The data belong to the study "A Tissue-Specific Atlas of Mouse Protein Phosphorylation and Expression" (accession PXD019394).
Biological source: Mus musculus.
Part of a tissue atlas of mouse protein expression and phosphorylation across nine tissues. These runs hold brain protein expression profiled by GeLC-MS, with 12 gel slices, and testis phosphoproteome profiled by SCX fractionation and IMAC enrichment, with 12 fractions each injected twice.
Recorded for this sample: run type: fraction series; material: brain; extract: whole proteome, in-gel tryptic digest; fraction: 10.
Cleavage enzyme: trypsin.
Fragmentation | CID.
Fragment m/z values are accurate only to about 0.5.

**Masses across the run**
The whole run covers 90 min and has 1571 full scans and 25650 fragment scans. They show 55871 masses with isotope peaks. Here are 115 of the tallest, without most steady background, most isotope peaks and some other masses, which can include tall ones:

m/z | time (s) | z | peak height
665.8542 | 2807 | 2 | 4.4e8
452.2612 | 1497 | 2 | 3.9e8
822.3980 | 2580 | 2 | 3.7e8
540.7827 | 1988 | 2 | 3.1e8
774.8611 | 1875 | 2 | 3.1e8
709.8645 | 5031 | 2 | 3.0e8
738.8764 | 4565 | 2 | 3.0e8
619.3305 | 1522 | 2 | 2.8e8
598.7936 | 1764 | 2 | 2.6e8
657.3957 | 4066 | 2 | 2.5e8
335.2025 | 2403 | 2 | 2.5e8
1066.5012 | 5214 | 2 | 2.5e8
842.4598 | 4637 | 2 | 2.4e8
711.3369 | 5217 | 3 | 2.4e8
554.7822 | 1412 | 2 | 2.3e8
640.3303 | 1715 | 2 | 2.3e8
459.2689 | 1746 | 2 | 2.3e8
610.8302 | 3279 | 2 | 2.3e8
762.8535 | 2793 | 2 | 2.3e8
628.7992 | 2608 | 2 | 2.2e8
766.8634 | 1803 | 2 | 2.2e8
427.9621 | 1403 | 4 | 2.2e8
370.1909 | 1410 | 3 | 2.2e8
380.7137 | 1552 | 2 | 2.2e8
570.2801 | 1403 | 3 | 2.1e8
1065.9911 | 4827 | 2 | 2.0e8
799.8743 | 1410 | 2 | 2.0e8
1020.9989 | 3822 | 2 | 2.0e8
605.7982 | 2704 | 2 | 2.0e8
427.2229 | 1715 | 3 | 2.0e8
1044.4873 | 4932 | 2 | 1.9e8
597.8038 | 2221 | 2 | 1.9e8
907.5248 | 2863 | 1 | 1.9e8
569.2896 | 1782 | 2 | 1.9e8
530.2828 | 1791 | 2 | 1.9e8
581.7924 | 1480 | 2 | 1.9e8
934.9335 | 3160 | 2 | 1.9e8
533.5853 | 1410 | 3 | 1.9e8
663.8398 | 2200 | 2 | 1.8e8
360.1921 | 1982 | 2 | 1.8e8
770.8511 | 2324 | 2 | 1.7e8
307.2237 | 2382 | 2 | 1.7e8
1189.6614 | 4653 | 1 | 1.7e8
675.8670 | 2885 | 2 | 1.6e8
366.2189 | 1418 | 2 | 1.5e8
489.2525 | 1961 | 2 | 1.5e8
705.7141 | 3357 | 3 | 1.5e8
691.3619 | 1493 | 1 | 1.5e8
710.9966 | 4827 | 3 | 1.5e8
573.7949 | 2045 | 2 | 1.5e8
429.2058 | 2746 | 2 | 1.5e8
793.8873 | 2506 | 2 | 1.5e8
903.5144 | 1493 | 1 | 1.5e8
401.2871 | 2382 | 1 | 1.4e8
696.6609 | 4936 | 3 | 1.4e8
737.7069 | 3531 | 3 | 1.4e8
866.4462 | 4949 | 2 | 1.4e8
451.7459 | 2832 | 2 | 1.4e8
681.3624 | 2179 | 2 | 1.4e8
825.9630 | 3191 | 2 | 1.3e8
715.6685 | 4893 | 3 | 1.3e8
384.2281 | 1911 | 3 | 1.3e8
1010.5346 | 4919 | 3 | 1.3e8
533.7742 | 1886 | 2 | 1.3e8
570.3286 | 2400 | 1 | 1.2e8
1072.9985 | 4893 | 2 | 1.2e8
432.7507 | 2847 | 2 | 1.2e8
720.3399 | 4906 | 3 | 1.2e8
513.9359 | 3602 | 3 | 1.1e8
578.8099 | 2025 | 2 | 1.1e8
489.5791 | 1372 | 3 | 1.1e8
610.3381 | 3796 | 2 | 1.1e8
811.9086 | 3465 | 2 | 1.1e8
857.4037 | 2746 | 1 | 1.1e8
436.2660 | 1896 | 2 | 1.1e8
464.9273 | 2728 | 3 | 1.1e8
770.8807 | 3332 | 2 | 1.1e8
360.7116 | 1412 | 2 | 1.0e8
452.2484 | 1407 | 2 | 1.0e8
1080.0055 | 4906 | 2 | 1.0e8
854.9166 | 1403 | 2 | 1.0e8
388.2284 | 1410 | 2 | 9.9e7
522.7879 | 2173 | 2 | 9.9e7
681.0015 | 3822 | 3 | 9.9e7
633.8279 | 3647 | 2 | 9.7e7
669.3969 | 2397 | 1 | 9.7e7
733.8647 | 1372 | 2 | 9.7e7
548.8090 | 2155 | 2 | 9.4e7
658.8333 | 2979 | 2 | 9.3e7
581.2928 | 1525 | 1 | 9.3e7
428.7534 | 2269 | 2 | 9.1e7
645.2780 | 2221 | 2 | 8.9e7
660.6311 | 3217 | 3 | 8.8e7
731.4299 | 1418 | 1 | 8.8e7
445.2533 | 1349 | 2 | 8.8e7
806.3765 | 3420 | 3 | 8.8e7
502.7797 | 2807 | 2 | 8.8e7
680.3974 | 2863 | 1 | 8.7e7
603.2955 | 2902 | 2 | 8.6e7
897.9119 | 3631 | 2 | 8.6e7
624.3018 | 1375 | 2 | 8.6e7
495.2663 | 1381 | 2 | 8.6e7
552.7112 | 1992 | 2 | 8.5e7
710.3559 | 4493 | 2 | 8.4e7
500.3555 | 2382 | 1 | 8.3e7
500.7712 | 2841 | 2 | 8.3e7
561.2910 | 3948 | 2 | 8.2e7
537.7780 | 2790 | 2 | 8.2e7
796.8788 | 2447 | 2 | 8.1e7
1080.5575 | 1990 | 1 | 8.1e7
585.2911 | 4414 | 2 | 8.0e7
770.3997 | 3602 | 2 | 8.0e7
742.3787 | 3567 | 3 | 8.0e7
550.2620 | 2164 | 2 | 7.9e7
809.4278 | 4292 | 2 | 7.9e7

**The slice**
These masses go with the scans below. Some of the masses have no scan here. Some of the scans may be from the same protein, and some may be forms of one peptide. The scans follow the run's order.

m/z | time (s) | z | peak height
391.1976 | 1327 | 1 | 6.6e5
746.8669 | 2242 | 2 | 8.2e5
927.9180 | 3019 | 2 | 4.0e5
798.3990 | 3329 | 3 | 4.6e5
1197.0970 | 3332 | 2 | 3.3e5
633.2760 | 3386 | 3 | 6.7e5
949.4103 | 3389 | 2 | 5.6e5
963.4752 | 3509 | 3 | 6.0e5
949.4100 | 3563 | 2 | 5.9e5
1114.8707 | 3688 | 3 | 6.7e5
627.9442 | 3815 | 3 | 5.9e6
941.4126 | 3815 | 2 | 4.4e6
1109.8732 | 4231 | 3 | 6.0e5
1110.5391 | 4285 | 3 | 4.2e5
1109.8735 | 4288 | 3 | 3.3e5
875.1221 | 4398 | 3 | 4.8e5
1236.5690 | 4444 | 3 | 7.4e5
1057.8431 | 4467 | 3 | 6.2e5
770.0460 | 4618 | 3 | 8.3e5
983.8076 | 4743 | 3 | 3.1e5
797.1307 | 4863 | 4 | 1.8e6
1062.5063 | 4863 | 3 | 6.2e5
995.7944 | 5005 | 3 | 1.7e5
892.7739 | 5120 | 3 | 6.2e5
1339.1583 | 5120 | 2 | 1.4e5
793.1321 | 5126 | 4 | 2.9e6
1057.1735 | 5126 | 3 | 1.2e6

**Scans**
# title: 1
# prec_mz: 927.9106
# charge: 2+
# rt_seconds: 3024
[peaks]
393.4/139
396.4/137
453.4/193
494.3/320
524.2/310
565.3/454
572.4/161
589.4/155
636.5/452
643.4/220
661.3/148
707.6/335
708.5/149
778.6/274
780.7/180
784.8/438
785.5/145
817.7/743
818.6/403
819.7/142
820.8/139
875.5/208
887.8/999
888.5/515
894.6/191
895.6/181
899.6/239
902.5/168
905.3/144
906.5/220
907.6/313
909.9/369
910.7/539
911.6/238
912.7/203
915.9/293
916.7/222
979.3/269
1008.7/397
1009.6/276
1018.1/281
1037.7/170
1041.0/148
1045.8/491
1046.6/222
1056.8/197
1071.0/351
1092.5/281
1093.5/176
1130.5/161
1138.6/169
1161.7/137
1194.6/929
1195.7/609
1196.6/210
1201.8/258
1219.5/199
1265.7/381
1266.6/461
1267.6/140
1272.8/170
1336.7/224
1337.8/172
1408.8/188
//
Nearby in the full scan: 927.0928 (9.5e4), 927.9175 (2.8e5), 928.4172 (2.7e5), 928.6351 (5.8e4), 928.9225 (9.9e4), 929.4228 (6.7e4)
Best match: E[+14.0157]SGC[+57.0215]AAAGETEAAAATAFR, moderate, 80%
Source protein: Protein FAM177A1 (Fam177a1, Q8BR63), if the peptide is right
Labelled peaks:
mz,ion
1194.6,y12
1195.7,y12 iso1
565.3,y5
636.5,y6
784.8,y16++
1008.7,y10
1265.7,y13
707.6,y7
494.3,y4
907.6,y9
1009.6,y10 iso1
778.6,y8
1336.7,y14
643.4,b7-H2O
1219.5,b13
1337.8,y14 iso1
572.4,b6-H2O
1130.5,b12-H2O
708.5,y7 iso1
661.3,b7
393.4,y3

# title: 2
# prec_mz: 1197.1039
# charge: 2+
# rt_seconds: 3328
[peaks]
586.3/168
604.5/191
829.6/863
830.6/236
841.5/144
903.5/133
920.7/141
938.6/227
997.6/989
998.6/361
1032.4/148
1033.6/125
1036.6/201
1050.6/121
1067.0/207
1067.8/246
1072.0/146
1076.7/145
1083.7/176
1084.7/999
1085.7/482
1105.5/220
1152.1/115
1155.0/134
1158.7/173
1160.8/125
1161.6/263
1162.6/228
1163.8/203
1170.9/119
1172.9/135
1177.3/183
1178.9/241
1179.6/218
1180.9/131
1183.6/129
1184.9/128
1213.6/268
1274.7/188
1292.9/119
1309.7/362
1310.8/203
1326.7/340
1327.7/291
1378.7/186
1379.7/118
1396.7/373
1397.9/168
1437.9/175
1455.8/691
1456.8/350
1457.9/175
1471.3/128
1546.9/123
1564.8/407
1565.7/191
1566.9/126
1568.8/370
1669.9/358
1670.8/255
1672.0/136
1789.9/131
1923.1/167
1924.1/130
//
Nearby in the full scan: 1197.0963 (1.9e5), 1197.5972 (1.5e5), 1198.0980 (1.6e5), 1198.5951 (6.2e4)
Best match: IQNDGPVTIELESPAPGAASSDPK, strong, 90%
Source protein: D-aminoacyl-tRNA deacylase 1 (Dtd1, Q9DD18)
Labelled peaks:
mz,ion
1084.7,y12
997.6,y11
829.6,y9
1455.8,y15
1085.7,y12 iso1
1564.8,b15
1396.7,b13
1568.8,y16
1309.7,b12
998.6,y11 iso1
1669.9,y17
1456.8,y15 iso1
1326.7,y14
1327.7,y14 iso1
1213.6,y13
1670.8,y17 iso1
830.6,y9 iso1
938.6,b9
1310.8,b12 iso1
604.5,y6
1565.7,b15 iso1
1378.7,b13-H2O
586.3,y6-H2O
1397.9,b13 iso1
1923.1,y20
1076.7,y22++
920.7,b9-H2O
1789.9,b18
1924.1,y20 iso1
1546.9,b15-H2O
1050.6,b10-NH3

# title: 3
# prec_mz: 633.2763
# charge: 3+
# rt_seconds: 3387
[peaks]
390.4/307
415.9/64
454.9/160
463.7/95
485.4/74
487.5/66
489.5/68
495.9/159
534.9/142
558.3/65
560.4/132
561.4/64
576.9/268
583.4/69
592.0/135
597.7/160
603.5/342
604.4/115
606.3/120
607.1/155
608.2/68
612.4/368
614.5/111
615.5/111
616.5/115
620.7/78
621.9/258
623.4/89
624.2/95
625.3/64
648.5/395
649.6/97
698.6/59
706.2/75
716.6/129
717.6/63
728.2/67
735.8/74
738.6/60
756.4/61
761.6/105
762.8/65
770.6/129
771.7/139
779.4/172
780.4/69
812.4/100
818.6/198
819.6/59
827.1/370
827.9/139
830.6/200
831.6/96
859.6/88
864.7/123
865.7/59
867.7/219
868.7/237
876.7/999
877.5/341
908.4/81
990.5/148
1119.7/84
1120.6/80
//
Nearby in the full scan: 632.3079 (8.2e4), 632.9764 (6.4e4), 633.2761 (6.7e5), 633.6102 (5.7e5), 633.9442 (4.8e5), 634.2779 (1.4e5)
Best match: HMSEFM[+15.9949]EC[+57.0215]NLDELVK, moderate, 75%; else HM[+15.9949]SEFMEC[+57.0215]NLDELVK, very weak, 25%
The fragments leave the site open.
Source protein: Proteasome subunit alpha type-1 (Psma1, Q9R1P4)
Labelled peaks under the best match:
mz,ion
876.7,b14++
648.5,b10++
827.1,b13++
603.5,y5
390.4,b6++
867.7,b14-H2O++
830.6,y7
779.4,b6
454.9,b7++
495.9,y8++
990.5,y8
534.9,b8++
592.0,b9++
560.4,y9++
770.6,b12++
716.6,y6
604.4,y5 iso1
831.6,y7 iso1
1119.7,y9
908.4,b7
485.4,b4
780.4,b6 iso1
415.9,y7++
717.6,y6 iso1

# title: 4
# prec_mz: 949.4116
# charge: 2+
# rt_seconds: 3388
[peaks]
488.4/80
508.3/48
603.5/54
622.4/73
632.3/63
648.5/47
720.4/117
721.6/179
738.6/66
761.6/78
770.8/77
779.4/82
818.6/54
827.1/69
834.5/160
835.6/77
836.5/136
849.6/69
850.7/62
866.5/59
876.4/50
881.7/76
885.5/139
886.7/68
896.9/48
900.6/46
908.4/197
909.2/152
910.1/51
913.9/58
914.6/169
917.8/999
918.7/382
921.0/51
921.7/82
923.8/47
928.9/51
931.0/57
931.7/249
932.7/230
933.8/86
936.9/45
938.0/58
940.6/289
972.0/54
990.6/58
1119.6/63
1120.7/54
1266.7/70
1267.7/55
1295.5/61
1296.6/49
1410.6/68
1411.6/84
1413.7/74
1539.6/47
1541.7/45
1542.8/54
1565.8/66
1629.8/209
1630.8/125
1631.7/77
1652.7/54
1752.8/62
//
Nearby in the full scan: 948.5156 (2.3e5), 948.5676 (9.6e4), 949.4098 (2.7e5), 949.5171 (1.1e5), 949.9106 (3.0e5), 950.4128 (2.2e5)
Best match: HMSEFM[+15.9949]EC[+57.0215]NLDELVK, very strong, 99%
Source protein: Proteasome subunit alpha type-1 (Psma1, Q9R1P4)
Labelled peaks:
mz,ion
940.6,precursor-H2O++
1629.8,y13
908.4,b7
1630.8,y13 iso1
779.4,b6
488.4,y4
1413.7,y11
1266.7,y10
1410.6,b11
1119.6,y9
632.3,b5
1295.5,b10
990.6,y8
1267.7,y10 iso1
1542.8,y12
603.5,y5
1652.7,b13
1120.7,y9 iso1
1296.6,b10 iso1
1539.6,b12

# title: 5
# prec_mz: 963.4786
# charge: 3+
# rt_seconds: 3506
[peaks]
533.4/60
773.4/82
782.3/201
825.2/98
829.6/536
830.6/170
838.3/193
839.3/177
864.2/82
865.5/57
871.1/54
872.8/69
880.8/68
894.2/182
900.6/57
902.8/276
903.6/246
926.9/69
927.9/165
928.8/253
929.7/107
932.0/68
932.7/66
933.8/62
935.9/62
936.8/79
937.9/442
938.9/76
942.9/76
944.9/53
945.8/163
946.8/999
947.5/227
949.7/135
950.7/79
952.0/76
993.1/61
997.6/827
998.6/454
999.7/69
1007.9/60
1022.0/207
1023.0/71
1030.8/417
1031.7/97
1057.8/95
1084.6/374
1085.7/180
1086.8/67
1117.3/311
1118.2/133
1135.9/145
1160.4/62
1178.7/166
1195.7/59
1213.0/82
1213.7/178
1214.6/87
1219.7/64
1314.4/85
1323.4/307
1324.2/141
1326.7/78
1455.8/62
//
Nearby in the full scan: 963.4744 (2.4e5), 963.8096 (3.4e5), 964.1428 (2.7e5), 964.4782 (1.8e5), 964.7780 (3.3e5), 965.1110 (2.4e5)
Against scan 2, the neutral mass is about 495.22 Da heavier. Recurring here: scan 2's y9, y11, y12, y13, y14 and y15.
Best match: MQVHIQNDGPVTIELESPAPGAASSDPK, strong, 90%
Source protein: D-aminoacyl-tRNA deacylase 1 (Dtd1, Q9DD18)
Labelled peaks:
mz,ion
946.8,b17++
997.6,y11
829.6,y9
998.6,y11 iso1
1030.8,b19++
1084.6,y12
1323.4,b26++
902.8,b16++
782.3,b14++
894.2,b16-H2O++
1085.7,y12 iso1
1213.7,y13
830.6,y9 iso1
1178.7,b23++
949.7,b8-NH3
1214.6,y13 iso1
1314.4,b26-H2O++
950.7,b8-NH3 iso1
1326.7,y14
1219.7,b11
1455.8,y15
533.4,y5
1195.7,y13-H2O
900.6,y10

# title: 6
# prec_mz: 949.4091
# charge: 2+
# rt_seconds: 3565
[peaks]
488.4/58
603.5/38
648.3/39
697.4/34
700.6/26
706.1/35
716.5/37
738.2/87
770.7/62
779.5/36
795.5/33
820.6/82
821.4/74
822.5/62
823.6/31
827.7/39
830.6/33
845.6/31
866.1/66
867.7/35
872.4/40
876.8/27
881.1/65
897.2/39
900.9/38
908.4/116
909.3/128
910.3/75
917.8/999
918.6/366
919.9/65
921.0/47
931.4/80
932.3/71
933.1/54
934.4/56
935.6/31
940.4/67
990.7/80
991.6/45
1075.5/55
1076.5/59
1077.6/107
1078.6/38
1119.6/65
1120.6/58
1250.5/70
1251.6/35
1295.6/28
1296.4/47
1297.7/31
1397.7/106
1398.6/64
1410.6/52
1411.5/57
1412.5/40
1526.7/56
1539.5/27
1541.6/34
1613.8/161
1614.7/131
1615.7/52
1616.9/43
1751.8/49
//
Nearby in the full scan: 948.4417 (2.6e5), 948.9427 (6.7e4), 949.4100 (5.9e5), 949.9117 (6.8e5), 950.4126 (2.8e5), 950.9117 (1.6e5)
The same precursor as scan 4, but 3 min later. A modification may sit on another residue here, which would move the fragments between the two sites. Recurring here: that scan's b7, b10, b11, b12, y4, y5, y8 and y9.
Best match: HM[+15.9949]SEFMEC[+57.0215]NLDELVK, very strong, 99%
Source protein: Proteasome subunit alpha type-1 (Psma1, Q9R1P4)
Labelled peaks:
mz,ion
1613.8,y13
1614.7,y13 iso1
908.4,b7
1397.7,y11
990.7,y8
1119.6,y9
881.1,y14++
1398.6,y11 iso1
1120.6,y9 iso1
488.4,y4
1411.5,b11 iso1
1526.7,y12
1410.6,b11
1751.8,b14
991.6,y8 iso1
648.3,b5
603.5,y5
716.5,y6
779.5,b6
830.6,y7
1295.6,b10
1539.5,b12

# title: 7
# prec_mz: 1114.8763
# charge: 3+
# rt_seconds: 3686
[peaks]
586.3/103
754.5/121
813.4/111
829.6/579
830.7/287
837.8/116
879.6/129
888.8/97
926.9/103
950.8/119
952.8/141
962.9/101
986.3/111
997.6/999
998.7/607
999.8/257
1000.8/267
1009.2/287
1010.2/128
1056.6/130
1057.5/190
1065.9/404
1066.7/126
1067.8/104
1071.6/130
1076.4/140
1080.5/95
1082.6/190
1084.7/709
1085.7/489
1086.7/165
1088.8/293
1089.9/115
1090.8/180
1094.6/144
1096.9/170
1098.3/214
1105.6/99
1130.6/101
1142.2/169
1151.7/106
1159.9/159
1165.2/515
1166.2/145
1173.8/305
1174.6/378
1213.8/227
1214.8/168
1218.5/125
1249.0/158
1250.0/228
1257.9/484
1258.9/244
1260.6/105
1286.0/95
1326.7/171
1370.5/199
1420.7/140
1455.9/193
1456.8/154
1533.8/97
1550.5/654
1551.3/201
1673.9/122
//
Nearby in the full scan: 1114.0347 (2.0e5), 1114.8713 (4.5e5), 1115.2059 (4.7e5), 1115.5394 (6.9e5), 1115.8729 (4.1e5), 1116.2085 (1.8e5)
Compared with scan 5, this peptide measures about 454.19 Da heavier. The peaks in common include that scan's y9, y11, y12, y14 and y15. Moved by the same mass, divided by the ion's charge: that scan's b11 to 1673.9 (b15 here), b14++ to 1009.2 (b18++ here), b17++ to 1173.8 (b21++ here), b19++ to 1257.9 (b23++ here), b26++ to 1550.5 (b30++ here).
Best match: FGAYM[+15.9949]QVHIQNDGPVTIELESPAPGAASSDPK, strong, 90%
Source protein: D-aminoacyl-tRNA deacylase 1 (Dtd1, Q9DD18)
Labelled peaks:
mz,ion
997.6,y11
1084.7,y12
1550.5,b30++
998.7,y11 iso1
829.6,y9
1085.7,y12 iso1
1257.9,b23++
1065.9,b19++
1174.6,b10-NH3
1173.8,b21++
1009.2,b18++
830.7,y9 iso1
1370.5,b26++ or y27-H2O++
1455.9,y15
1326.7,y14
1456.8,y15 iso1
1420.7,b12
1673.9,b15
837.8,b15++
813.4,b7
586.3,b5

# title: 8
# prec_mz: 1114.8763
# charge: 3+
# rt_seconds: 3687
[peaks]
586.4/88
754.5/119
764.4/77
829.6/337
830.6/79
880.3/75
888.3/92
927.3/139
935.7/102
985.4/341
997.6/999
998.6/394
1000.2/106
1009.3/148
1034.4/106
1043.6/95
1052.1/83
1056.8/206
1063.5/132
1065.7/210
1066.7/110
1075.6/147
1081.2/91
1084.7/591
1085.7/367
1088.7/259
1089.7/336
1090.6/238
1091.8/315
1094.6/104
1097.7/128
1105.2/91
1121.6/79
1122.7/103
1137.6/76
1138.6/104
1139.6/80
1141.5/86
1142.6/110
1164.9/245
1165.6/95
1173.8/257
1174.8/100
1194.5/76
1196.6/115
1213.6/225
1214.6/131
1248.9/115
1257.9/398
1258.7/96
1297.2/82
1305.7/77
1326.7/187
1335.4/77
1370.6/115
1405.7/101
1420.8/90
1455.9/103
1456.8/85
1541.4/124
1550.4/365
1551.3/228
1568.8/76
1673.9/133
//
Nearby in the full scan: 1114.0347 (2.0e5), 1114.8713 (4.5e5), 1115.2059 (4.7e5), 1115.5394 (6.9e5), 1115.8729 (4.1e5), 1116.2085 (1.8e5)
The same precursor as scan 7 and at about the same time. Shared peaks include scan 7's b21++, b23++, b30++, y9, y11, y12, y14 and y15.
Best match: FGAYM[+15.9949]QVHIQNDGPVTIELESPAPGAASSDPK, strong, 90%
Source protein: D-aminoacyl-tRNA deacylase 1 (Dtd1, Q9DD18)
Labelled peaks:
mz,ion
997.6,y11
1084.7,y12
1257.9,b23++
998.6,y11 iso1
1085.7,y12 iso1
1550.4,b30++
829.6,y9
1173.8,b21++
1164.9,b21-H2O++
1213.6,y13
1065.7,b19++
1056.8,b19-H2O++
1326.7,y14
1009.3,b18++
1673.9,b15
1063.5,b9
1214.6,y13 iso1
1541.4,b30-H2O++
1248.9,b23-H2O++
1000.2,b18-H2O++
1455.9,y15
935.7,b17-H2O++
1405.7,b27++
888.3,b16++
1420.8,b12
586.4,b5 or y6-H2O
1456.8,y15 iso1
1297.2,b24-H2O++
830.6,y9 iso1
1305.7,b11
1568.8,y16

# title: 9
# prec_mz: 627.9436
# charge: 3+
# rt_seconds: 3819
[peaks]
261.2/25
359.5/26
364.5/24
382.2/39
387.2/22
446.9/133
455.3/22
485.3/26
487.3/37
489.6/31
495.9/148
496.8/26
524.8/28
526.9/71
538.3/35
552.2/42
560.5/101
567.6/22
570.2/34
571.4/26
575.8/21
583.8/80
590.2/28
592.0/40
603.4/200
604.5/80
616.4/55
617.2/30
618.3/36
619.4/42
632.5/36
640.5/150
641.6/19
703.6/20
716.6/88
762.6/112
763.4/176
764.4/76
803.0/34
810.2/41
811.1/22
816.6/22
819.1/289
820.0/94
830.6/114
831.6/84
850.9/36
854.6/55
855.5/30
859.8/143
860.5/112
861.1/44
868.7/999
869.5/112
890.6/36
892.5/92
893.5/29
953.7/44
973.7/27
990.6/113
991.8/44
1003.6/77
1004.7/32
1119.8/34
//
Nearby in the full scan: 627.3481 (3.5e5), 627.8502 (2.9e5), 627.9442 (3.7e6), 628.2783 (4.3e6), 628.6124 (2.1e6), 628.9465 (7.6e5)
Relative to scan 6, the neutral mass is about 15.99 Da lighter. Recurring here: that scan's y5, y6, y7 and y8. Shifted by that mass: that scan's b5 to 632.5, b6 to 763.4, b7 to 892.5.
Best match: HMSEFMEC[+57.0215]NLDELVK, very strong, 99%
Source protein: Proteasome subunit alpha type-1 (Psma1, Q9R1P4)
Labelled peaks:
mz,ion
868.7,b14++
819.1,b13++
603.4,y5
763.4,b6
640.5,b10++
495.9,y8++
859.8,b14-H2O++ or b14-NH3++
446.9,b7++
830.6,y7
990.6,y8
762.6,b12++
560.5,y9++
892.5,b7
716.6,y6
583.8,b9++
604.5,y5 iso1
764.4,b6 iso1
526.9,b8++
991.8,y8 iso1
632.5,b5
893.5,b7 iso1
485.3,b4

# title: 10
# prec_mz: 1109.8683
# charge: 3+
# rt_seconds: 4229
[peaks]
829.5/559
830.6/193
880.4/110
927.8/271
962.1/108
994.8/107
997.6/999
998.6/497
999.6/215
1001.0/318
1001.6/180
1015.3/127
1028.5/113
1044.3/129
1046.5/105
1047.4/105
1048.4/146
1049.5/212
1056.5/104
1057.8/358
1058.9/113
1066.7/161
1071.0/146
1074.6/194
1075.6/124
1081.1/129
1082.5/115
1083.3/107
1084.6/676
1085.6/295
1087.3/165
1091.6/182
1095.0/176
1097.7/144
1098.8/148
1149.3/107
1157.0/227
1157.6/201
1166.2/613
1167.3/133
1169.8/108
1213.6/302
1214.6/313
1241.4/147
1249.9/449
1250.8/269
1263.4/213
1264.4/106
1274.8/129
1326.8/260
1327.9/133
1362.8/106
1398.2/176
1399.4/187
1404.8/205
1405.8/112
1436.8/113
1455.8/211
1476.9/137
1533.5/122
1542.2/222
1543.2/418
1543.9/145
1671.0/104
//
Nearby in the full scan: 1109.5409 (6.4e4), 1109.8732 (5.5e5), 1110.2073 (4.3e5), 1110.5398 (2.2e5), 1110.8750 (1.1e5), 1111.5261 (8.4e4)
Best match: FGAYMQVHIQN[+0.9840]DGPVTIELESPAPGAASSDPK, weak, 45%; else FGAYMQ[+0.9840]VHIQNDGPVTIELESPAPGAASSDPK, very weak, 20%; else FGAYMQVHIQ[+0.9840]NDGPVTIELESPAPGAASSDPK, very weak, 15%
The fragments leave the site open.
Source protein: D-aminoacyl-tRNA deacylase 1 (Dtd1, Q9DD18)
Labelled peaks under the best match:
mz,ion
997.6,y11
1084.6,y12
1166.2,b21++
829.5,y9
998.6,y11 iso1
1249.9,b23++
1543.2,b30++
1057.8,b19++
1214.6,b22++
1213.6,y13
1085.6,y12 iso1
1326.8,y14
1455.8,y15
830.6,y9 iso1
1001.6,b18++
1398.2,b27++
1327.9,y14 iso1
880.4,b16++
962.1,y20++
1362.8,b26++

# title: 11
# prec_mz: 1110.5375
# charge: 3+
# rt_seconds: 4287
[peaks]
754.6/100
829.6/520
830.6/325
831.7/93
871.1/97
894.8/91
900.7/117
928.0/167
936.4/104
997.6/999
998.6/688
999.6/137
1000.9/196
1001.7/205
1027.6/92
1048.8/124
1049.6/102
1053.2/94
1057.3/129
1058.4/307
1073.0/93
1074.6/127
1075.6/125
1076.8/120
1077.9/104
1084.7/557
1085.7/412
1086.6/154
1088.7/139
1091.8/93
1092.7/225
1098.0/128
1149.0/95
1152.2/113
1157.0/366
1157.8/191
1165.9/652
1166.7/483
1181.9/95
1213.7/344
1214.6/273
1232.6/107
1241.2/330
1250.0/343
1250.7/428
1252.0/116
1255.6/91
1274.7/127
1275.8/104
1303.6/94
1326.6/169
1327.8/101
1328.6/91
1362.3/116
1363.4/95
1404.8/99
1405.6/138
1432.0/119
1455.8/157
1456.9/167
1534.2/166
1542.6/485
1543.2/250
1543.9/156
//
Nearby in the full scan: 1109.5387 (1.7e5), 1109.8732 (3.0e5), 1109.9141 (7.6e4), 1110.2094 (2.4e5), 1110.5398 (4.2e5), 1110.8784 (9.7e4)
Best match: FGAYMQVHIQN[+0.9840]DGPVTIELESPAPGAASSDPK via the M+2 peak, weak, 45%; else FGAYMQ[+0.9840]VHIQNDGPVTIELESPAPGAASSDPK via the M+2 peak, very weak, 15%; else FGAYMQVHIQNDGPVTIELESPAPGAASSDPK via the M+3 peak, very weak, 15%; else FGAYMQVHIQ[+0.9840]NDGPVTIELESPAPGAASSDPK via the M+2 peak, very weak, 10%
Deamidation and a 13C precursor both add about 1 Da.
Source protein: D-aminoacyl-tRNA deacylase 1 (Dtd1, Q9DD18)
Labelled peaks under the best match:
mz,ion
997.6,y11
998.6,y11 iso1
1165.9,b21++
1084.7,y12
829.6,y9
1085.7,y12 iso1
1213.7,y13
1250.0,b23++
1241.2,b23-H2O++
830.6,y9 iso1
1058.4,b19++
1001.7,b18++
1456.9,y15 iso1
1455.8,y15
1405.6,b12
900.7,y10

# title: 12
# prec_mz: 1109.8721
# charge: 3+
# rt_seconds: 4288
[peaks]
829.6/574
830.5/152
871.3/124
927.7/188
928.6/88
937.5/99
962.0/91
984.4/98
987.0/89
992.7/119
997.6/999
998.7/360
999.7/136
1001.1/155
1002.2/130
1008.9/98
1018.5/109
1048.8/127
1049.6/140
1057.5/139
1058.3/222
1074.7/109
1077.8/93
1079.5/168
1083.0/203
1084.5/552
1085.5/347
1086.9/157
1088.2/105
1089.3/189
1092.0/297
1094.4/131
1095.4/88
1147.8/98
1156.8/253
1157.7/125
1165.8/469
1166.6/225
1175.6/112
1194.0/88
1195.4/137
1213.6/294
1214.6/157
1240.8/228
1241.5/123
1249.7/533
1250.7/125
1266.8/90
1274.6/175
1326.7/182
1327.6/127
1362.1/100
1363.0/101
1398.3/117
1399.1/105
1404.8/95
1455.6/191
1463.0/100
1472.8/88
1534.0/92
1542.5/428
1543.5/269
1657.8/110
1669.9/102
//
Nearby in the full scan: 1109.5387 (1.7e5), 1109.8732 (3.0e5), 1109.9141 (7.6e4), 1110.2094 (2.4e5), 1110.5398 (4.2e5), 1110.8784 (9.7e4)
Best match: FGAYMQVHIQNDGPVTIELESPAPGAASSDPK via the M+1 peak, strong, 90%
Source protein: D-aminoacyl-tRNA deacylase 1 (Dtd1, Q9DD18)
Labelled peaks:
mz,ion
997.6,y11
829.6,y9 or b15++
1084.5,y12
1249.7,b23++
1165.8,b21++
1542.5,b30++
998.7,y11 iso1
1085.5,y12 iso1
1213.6,y13
1455.6,y15
1326.7,y14
1214.6,y13 iso1
1001.1,b18++
1057.5,b19++
1327.6,y14 iso1
1175.6,b10
1657.8,b15
1669.9,y17
1362.1,b26++
1404.8,b12
962.0,y20++

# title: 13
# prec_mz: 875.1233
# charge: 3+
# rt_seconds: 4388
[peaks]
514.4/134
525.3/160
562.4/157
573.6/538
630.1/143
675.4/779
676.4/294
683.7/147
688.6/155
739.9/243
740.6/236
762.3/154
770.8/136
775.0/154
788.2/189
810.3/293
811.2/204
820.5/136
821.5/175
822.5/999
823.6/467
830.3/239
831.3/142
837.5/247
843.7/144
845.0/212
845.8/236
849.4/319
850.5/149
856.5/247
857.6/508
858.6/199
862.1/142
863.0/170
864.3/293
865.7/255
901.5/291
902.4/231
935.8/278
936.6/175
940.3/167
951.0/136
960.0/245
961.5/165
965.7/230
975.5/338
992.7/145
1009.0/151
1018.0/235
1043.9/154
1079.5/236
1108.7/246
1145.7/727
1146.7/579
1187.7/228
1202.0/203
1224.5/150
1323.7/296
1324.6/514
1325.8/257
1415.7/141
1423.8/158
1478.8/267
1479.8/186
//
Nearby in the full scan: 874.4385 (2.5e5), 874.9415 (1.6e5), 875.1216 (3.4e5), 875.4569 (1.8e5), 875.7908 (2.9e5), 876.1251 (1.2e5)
Best match: LAEYIC[+57.0215]SKPSSELPLLFPC[+57.0215]GTIK, strong, 90%
Source protein: Uroporphyrinogen-III synthase (Uros, P51163)
Labelled peaks:
mz,ion
822.5,y7
675.4,y6
1145.7,y10
1146.7,y10 iso1
573.6,y10++
823.6,y7 iso1
975.5,b17++
676.4,y6 iso1
901.5,b16++
1478.8,b13
837.5,b7
739.9,b13++
830.3,y15++
845.0,b15++
1479.8,b13 iso1
562.4,a5
683.7,b12++
630.1,y11++

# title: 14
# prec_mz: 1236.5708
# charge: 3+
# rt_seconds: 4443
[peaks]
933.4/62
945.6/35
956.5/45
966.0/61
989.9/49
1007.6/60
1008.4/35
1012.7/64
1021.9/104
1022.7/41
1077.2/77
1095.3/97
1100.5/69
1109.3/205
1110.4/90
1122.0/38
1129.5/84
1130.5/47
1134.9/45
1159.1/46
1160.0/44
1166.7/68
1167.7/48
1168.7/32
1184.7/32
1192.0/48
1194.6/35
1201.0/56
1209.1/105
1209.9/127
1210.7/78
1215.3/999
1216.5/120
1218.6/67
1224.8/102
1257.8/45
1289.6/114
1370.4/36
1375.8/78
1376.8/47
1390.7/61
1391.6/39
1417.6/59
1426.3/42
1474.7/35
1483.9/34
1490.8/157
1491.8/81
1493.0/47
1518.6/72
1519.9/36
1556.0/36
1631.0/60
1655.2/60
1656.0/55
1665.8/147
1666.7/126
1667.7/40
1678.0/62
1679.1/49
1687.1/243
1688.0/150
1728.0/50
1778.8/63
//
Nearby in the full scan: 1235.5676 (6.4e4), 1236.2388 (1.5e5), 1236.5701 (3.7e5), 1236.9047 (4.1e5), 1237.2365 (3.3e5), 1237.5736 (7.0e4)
Best match: RPYGVGLLIAGYDDM[+15.9949]GPHIFQTC[+57.0215]PSANYFDC[+57.0215]R via the M+1 peak, moderate, 80%
Source protein: Proteasome subunit alpha type-1 (Psma1, Q9R1P4), if the peptide is right
Labelled peaks:
mz,ion
1215.3,y20-H2O++
1687.1,b30++
1109.3,y18++
1490.8,b14
1665.8,y13
1209.9,b22++
1666.7,y13 iso1
1289.6,y10 or b23++
1021.9,b19++
1095.3,b20++
1129.5,y9
1491.8,b14 iso1
1375.8,b13
1518.6,y12
1166.7,y19++
1778.8,y14
1390.7,y11
1130.5,y9 iso1
1376.8,b13 iso1
1159.1,b21++
1426.3,y24++
1391.6,y11 iso1

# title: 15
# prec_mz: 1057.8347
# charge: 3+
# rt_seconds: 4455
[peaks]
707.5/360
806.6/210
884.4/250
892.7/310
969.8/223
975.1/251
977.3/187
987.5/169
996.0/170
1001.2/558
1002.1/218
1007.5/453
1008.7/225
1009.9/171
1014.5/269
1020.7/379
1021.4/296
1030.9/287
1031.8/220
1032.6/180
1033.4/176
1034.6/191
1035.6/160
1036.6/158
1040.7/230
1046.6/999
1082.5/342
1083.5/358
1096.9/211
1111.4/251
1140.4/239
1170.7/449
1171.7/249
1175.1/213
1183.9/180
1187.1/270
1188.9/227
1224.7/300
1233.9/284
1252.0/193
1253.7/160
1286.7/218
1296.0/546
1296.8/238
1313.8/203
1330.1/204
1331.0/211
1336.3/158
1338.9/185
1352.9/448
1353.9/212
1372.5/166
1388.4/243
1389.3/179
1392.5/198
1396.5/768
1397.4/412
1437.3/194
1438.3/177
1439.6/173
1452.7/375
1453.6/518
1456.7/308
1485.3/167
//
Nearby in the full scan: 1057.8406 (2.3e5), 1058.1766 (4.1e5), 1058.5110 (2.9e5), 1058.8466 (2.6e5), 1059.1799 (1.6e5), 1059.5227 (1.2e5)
Best match: GNKPDFHLAMPTEQAESFYN[+0.9840]SFLEQLR via the M+1 peak, weak, 55%; else GNKPDFHLAMPTEQ[+0.9840]AESFYN[+0.9840]SFLEQLR, very weak, 20%; else GN[+0.9840]KPDFHLAMPTEQAESFYN[+0.9840]SFLEQLR, very weak, 5%
Source protein: D-aminoacyl-tRNA deacylase 1 (Dtd1, Q9DD18)
Labelled peaks under the best match:
mz,ion
1001.2,b18++
1007.5,y8
1170.7,y9
1082.5,b19++
892.7,y7
1030.9,y17++
1111.4,b10
884.4,b16++
1171.7,y9 iso1
1140.4,b20++
1008.7,y8 iso1
1330.1,y22++
1313.8,b23++
1183.9,b21++

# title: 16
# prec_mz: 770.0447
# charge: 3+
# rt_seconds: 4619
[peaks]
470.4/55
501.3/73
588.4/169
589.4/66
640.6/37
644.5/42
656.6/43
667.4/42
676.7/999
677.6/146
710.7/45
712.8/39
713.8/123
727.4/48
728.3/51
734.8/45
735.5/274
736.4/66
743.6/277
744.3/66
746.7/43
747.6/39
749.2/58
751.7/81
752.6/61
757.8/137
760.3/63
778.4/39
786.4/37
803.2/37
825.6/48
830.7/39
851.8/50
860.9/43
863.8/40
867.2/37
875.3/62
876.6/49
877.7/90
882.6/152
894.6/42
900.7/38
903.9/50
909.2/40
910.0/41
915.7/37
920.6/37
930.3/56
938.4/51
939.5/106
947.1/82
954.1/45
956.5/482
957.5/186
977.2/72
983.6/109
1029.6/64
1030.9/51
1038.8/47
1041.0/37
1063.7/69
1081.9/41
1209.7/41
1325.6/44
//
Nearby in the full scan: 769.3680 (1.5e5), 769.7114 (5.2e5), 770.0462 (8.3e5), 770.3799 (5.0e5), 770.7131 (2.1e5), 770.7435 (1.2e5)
Best match: SYYEDQGIPASITFFSPSGLK via the M+1 peak, strong, 85%
Source protein: Uroporphyrinogen-III synthase (Uros, P51163)
Labelled peaks:
mz,ion
676.7,y13++
956.5,b8
735.5,y7
957.5,b8 iso1
588.4,y6
882.6,y8
713.8,b13++
983.6,y9
501.3,y5
589.4,y6 iso1
736.4,y7 iso1
825.6,y16++
786.4,b6

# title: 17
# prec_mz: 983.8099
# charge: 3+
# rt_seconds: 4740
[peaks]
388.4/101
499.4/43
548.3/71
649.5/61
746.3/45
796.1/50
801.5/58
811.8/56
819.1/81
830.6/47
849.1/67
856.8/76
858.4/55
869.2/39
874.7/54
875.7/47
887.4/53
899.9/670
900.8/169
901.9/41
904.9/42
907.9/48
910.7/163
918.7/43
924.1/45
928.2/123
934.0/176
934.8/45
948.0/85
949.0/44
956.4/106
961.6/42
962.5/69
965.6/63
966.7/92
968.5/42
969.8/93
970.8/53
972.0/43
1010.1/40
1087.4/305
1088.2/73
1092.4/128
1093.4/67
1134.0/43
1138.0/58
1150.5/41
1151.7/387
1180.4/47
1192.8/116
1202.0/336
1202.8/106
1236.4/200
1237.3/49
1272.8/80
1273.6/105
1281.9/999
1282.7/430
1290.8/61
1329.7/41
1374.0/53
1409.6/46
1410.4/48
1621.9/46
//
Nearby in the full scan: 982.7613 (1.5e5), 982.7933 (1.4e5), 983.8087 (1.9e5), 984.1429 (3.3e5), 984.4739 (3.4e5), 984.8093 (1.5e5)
Best match: RPYGVGLLIAGYDDMGPHIFQTC[+57.0215]PSAN, moderate, 75%
Source protein: Proteasome subunit alpha type-1 (Psma1, Q9R1P4), if the peptide is right
Labelled peaks:
mz,ion
1281.9,b23++
1202.0,b22++
1087.4,b20++
1192.8,b22-H2O++
388.4,y4
969.8,b9
948.0,b18-H2O++
1272.8,b23-H2O++
856.8,b8
548.3,y5
649.5,y6
811.8,b15++
1374.0,b25++
970.8,b9 iso1
1621.9,b15
1409.6,b26++
746.3,b14++

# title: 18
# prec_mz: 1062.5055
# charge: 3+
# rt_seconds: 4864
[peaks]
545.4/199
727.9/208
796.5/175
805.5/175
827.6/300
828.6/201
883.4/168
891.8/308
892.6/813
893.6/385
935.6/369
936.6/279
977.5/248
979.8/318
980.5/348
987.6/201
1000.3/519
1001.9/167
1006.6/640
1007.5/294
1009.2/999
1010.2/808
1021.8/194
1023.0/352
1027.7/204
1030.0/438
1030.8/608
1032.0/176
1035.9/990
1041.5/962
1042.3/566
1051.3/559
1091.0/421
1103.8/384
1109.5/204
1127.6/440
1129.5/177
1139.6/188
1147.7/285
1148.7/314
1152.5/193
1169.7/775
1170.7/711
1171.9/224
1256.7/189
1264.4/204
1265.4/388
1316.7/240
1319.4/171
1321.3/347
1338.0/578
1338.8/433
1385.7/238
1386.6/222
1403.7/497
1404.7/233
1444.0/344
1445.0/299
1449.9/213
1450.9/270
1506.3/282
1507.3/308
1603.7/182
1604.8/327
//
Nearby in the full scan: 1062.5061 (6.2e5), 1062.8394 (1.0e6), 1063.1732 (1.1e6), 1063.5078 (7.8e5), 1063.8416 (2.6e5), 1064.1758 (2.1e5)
Best match: GNKPDFHLAM[+15.9949]PTEQAESFYNSFLEQLR, very strong, 99%
Source protein: D-aminoacyl-tRNA deacylase 1 (Dtd1, Q9DD18)
Labelled peaks:
mz,ion
1009.2,b18++
892.6,y7
1169.7,y9
1170.7,y9 iso1
1006.6,y8
1338.0,y22++
1403.7,y11
1127.6,b10
1030.0,y17++
1091.0,b19++
893.6,y7 iso1
1103.8,y18++
935.6,b17++
980.5,b9
1321.3,b23++
1444.0,y24++
827.6,b15++
1007.5,y8 iso1
1147.7,b20++
1506.3,b26++
1316.7,y10
1385.7,b24++ or y11-H2O
1404.7,y11 iso1
1449.9,b25++
727.9,b13++
1264.4,y21++
1109.5,b10-H2O
545.4,y4
805.5,y6
796.5,b7

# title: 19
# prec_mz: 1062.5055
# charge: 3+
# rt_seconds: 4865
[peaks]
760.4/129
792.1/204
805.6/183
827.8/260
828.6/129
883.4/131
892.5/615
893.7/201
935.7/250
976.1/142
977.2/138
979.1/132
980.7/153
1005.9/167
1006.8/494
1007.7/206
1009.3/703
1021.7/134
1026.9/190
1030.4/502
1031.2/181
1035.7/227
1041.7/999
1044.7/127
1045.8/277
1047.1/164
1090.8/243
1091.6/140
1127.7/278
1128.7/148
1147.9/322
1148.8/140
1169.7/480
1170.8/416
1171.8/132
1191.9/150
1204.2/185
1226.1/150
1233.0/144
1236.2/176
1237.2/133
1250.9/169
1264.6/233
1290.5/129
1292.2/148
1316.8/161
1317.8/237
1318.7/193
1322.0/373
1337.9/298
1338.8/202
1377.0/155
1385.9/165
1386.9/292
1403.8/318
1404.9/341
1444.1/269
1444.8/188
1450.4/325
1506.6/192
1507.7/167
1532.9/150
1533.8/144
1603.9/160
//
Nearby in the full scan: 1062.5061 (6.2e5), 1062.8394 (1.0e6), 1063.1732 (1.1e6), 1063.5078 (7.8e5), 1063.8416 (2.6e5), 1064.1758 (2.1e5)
The same precursor as scan 18 and at about the same time. Recurring here: that scan's y6, y8, y9, y10, y11, y17++, y22++ and y24++.
Best match: GNKPDFHLAM[+15.9949]PTEQAESFYNSFLEQLR, very strong, 99%
Source protein: D-aminoacyl-tRNA deacylase 1 (Dtd1, Q9DD18)
Labelled peaks:
mz,ion
1009.3,b18++
1030.4,y17++
1006.8,y8
1169.7,y9
1170.8,y9 iso1
1404.9,y11 iso1
1147.9,b20++
1403.8,y11
1337.9,y22++
1127.7,b10
1444.1,y24++
827.8,b15++
935.7,b17++
1090.8,b19++
1264.6,b22++ or y21++
1007.7,y8 iso1
792.1,b14++
1506.6,b26++
805.6,y6
1385.9,b24++
1316.8,y10
1603.9,y13
980.7,b9
1532.9,y12
1128.7,b10 iso1
1533.8,y12 iso1

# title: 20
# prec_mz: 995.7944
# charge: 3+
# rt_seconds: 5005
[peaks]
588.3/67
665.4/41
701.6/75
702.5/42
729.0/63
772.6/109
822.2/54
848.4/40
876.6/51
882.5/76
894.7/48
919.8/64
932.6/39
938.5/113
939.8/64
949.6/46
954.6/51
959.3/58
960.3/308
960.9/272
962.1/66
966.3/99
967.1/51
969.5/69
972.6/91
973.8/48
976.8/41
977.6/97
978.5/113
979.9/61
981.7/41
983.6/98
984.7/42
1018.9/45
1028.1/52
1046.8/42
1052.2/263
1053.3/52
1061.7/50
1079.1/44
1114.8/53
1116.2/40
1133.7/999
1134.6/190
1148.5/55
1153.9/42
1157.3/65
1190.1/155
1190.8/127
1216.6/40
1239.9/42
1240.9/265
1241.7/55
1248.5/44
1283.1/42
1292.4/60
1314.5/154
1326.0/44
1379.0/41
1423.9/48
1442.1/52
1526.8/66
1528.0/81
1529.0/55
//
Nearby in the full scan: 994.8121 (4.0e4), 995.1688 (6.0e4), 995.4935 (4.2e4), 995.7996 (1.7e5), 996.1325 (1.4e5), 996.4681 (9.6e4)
Best match: DLEFTIYDDDDVSPFLDGLEERPQ[+0.9840]R, very weak, 35%; else DLEFTIYDDDDVSPFLDGLEERPQR via the M+1 peak, very weak, 5%
Source protein: Proteasome subunit alpha type-1 (Psma1, Q9R1P4), if the peptide is right
Labelled peaks under the best match:
mz,ion
1133.7,y19++
1240.9,y21++
1052.2,y18++
1314.5,y22++ or a11
1190.8,y20++
772.6,y13++
882.5,b7
588.3,b5-H2O

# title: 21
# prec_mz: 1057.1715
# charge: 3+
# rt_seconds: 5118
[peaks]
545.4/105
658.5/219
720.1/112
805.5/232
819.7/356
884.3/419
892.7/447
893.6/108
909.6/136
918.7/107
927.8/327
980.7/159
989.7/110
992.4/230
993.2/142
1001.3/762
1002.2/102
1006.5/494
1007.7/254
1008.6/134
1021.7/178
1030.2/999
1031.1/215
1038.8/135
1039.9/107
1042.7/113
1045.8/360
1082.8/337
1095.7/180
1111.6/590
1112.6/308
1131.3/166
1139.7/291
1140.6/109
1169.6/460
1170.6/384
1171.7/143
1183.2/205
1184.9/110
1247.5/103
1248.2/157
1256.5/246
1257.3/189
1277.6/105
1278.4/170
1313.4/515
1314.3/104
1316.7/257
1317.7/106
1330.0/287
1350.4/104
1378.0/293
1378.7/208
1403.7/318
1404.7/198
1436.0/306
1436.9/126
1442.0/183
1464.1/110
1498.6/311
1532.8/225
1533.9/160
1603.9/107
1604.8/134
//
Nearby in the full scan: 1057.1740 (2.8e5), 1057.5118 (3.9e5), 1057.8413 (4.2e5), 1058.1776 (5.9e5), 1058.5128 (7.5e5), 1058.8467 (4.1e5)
Against scan 18, the neutral mass is about 16.00 Da lighter. The peaks in common include scan 18's y4, y6, y7, y8, y9, y10, y11 and y17++. Moved by the same mass, divided by the ion's charge: that scan's b10 to 1111.6, b13++ to 720.1, b15++ to 819.7, b17++ to 927.8, b18++ to 1001.3.
Best match: GNKPDFHLAMPTEQAESFYNSFLEQLR, very strong, 99%
Source protein: D-aminoacyl-tRNA deacylase 1 (Dtd1, Q9DD18)
Labelled peaks:
mz,ion
1030.2,y17++
1001.3,b18++
1111.6,b10
1313.4,b23++
1006.5,y8
1169.6,y9
892.7,y7
884.3,b16++
1170.6,y9 iso1
819.7,b15++
1082.8,b19++
927.8,b17++
1403.7,y11
1498.6,b26++
1112.6,b10 iso1
1436.0,y24++
1139.7,b20++
1330.0,y22++
1316.7,y10
1256.5,b22++ or y21++
805.5,y6
1532.8,y12
658.5,y5
1183.2,b21++
1404.7,y11 iso1
1442.0,b25++
1095.7,y18++
1131.3,y19++
1533.9,y12 iso1
980.7,b9
909.6,b8
720.1,b13++
893.6,y7 iso1
1603.9,y13
1317.7,y10 iso1
545.4,y4

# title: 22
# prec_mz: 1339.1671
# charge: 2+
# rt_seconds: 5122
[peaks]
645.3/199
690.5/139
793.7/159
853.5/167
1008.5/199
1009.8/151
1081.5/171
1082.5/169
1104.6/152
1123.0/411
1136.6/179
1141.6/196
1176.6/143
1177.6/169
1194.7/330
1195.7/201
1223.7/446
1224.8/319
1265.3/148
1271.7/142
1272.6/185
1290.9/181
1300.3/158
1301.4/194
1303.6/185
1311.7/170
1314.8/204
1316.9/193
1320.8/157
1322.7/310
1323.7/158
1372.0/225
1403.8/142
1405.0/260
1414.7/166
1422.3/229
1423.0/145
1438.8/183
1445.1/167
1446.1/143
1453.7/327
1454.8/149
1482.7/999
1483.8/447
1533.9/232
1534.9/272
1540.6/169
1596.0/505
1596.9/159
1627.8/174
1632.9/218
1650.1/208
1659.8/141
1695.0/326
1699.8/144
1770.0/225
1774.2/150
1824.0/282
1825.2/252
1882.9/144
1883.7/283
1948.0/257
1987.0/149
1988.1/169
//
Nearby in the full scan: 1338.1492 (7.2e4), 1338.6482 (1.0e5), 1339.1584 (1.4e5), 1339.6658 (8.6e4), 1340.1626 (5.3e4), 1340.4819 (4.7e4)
Best match: SVMDKEYEVLC[+57.0215]VSQFTLQC[+57.0215]VLK via the M+1 peak, very strong, 99%
Source protein: D-aminoacyl-tRNA deacylase 1 (Dtd1, Q9DD18)
Labelled peaks:
mz,ion
1482.7,y12
1596.0,y13
1483.8,y12 iso1
1223.7,y10
1123.0,y18++
1194.7,b10
1453.7,b12
1695.0,y14
1224.8,y10 iso1
1322.7,y11
1824.0,y15
1825.2,y15 iso1
1195.7,b10 iso1
1008.5,y8
1136.6,y9
1081.5,b9
1540.6,b13
1177.6,b10-NH3
1988.1,y16 iso1
853.5,b7
1596.9,y13 iso1
1323.7,y11 iso1
1987.0,y16
1454.8,b12 iso1
1176.6,b10-H2O
690.5,b6

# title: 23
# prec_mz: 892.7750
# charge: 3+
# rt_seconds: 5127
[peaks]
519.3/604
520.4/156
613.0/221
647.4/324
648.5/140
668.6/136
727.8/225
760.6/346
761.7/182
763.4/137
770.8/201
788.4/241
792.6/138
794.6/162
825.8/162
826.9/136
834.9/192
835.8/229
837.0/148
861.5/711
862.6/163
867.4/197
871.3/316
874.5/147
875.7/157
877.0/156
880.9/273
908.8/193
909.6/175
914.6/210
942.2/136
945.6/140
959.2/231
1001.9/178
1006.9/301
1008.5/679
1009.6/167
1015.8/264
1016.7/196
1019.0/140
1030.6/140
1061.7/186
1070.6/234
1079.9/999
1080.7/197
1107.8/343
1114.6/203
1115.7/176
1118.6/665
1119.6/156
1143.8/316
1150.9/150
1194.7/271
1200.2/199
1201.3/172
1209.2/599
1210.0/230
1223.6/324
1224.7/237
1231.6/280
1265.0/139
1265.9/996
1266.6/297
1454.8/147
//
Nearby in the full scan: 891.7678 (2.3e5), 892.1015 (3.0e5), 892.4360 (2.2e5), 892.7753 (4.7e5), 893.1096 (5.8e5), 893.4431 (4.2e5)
Best match: SVMDKEYEVLC[+57.0215]VSQFTLQC[+57.0215]VLK, strong, 90%
Source protein: D-aminoacyl-tRNA deacylase 1 (Dtd1, Q9DD18)
Labelled peaks:
mz,ion
1079.9,b18++
1265.9,b21++
861.5,y7
1008.5,y8
519.3,y4
1209.2,b20++
760.6,y6
1223.6,y10
647.4,y5
1194.7,b10
1015.8,b17++
1224.7,y10 iso1
1070.6,b18-H2O++
959.2,b16++
727.8,b12++
1200.2,b20-H2O++
834.9,b14++
761.7,y6 iso1
1009.6,y8 iso1
862.6,y7 iso1
520.4,y4 iso1
648.5,y5 iso1

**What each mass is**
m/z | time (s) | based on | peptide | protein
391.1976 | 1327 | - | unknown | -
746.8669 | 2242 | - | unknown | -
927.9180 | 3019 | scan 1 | E[+14.0157]SGC[+57.0215]AAAGETEAAAATAFR (uncertain) | Fam177a1, if the peptide is right
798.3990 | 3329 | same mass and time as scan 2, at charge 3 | IQNDGPVTIELESPAPGAASSDPK | Dtd1
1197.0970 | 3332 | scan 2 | IQNDGPVTIELESPAPGAASSDPK | Dtd1
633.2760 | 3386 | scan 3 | HMSEFM[+15.9949]EC[+57.0215]NLDELVK (site uncertain) | Psma1
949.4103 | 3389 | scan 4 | HMSEFM[+15.9949]EC[+57.0215]NLDELVK | Psma1
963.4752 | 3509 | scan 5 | MQVHIQNDGPVTIELESPAPGAASSDPK | Dtd1
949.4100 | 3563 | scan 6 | HM[+15.9949]SEFMEC[+57.0215]NLDELVK | Psma1
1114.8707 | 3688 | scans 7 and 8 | FGAYM[+15.9949]QVHIQNDGPVTIELESPAPGAASSDPK | Dtd1
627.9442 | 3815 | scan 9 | HMSEFMEC[+57.0215]NLDELVK | Psma1
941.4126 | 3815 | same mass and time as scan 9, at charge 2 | HMSEFMEC[+57.0215]NLDELVK | Psma1
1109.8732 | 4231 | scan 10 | FGAYMQVHIQN[+0.9840]DGPVTIELESPAPGAASSDPK (site uncertain) | Dtd1
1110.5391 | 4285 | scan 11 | FGAYMQVHIQN[+0.9840]DGPVTIELESPAPGAASSDPK via the M+2 peak (uncertain) | Dtd1
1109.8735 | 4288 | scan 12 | FGAYMQVHIQNDGPVTIELESPAPGAASSDPK via the M+1 peak | Dtd1
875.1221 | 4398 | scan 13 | LAEYIC[+57.0215]SKPSSELPLLFPC[+57.0215]GTIK | Uros
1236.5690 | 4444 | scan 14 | RPYGVGLLIAGYDDM[+15.9949]GPHIFQTC[+57.0215]PSANYFDC[+57.0215]R via the M+1 peak (uncertain) | Psma1, if the peptide is right
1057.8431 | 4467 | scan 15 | GNKPDFHLAMPTEQAESFYN[+0.9840]SFLEQLR via the M+1 peak (modification uncertain) | Dtd1
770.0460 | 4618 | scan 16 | SYYEDQGIPASITFFSPSGLK via the M+1 peak | Uros
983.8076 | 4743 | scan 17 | RPYGVGLLIAGYDDMGPHIFQTC[+57.0215]PSAN (uncertain) | Psma1, if the peptide is right
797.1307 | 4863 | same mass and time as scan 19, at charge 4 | GNKPDFHLAM[+15.9949]PTEQAESFYNSFLEQLR | Dtd1
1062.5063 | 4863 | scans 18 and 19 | GNKPDFHLAM[+15.9949]PTEQAESFYNSFLEQLR | Dtd1
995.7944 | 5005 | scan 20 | DLEFTIYDDDDVSPFLDGLEERPQ[+0.9840]R (only a guess) | Psma1, if the peptide is right
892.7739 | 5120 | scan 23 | SVMDKEYEVLC[+57.0215]VSQFTLQC[+57.0215]VLK | Dtd1
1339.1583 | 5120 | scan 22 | SVMDKEYEVLC[+57.0215]VSQFTLQC[+57.0215]VLK via the M+1 peak | Dtd1
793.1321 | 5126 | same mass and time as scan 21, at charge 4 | GNKPDFHLAMPTEQAESFYNSFLEQLR | Dtd1
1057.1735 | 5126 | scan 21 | GNKPDFHLAMPTEQAESFYNSFLEQLR | Dtd1

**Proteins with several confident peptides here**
- Scans 2, 5, 7, 8, 10, 11, 12, 15, 18, 19, 21, 22 and 23: 5 peptides of D-aminoacyl-tRNA deacylase 1 (Dtd1, Q9DD18). These scans cover residues 66-114 and 127-158 of its 209 residues.
- Scans 13 and 16: 2 peptides of Uroporphyrinogen-III synthase (Uros, P51163). These scans cover residues 125-147 and 182-202 of its 265 residues.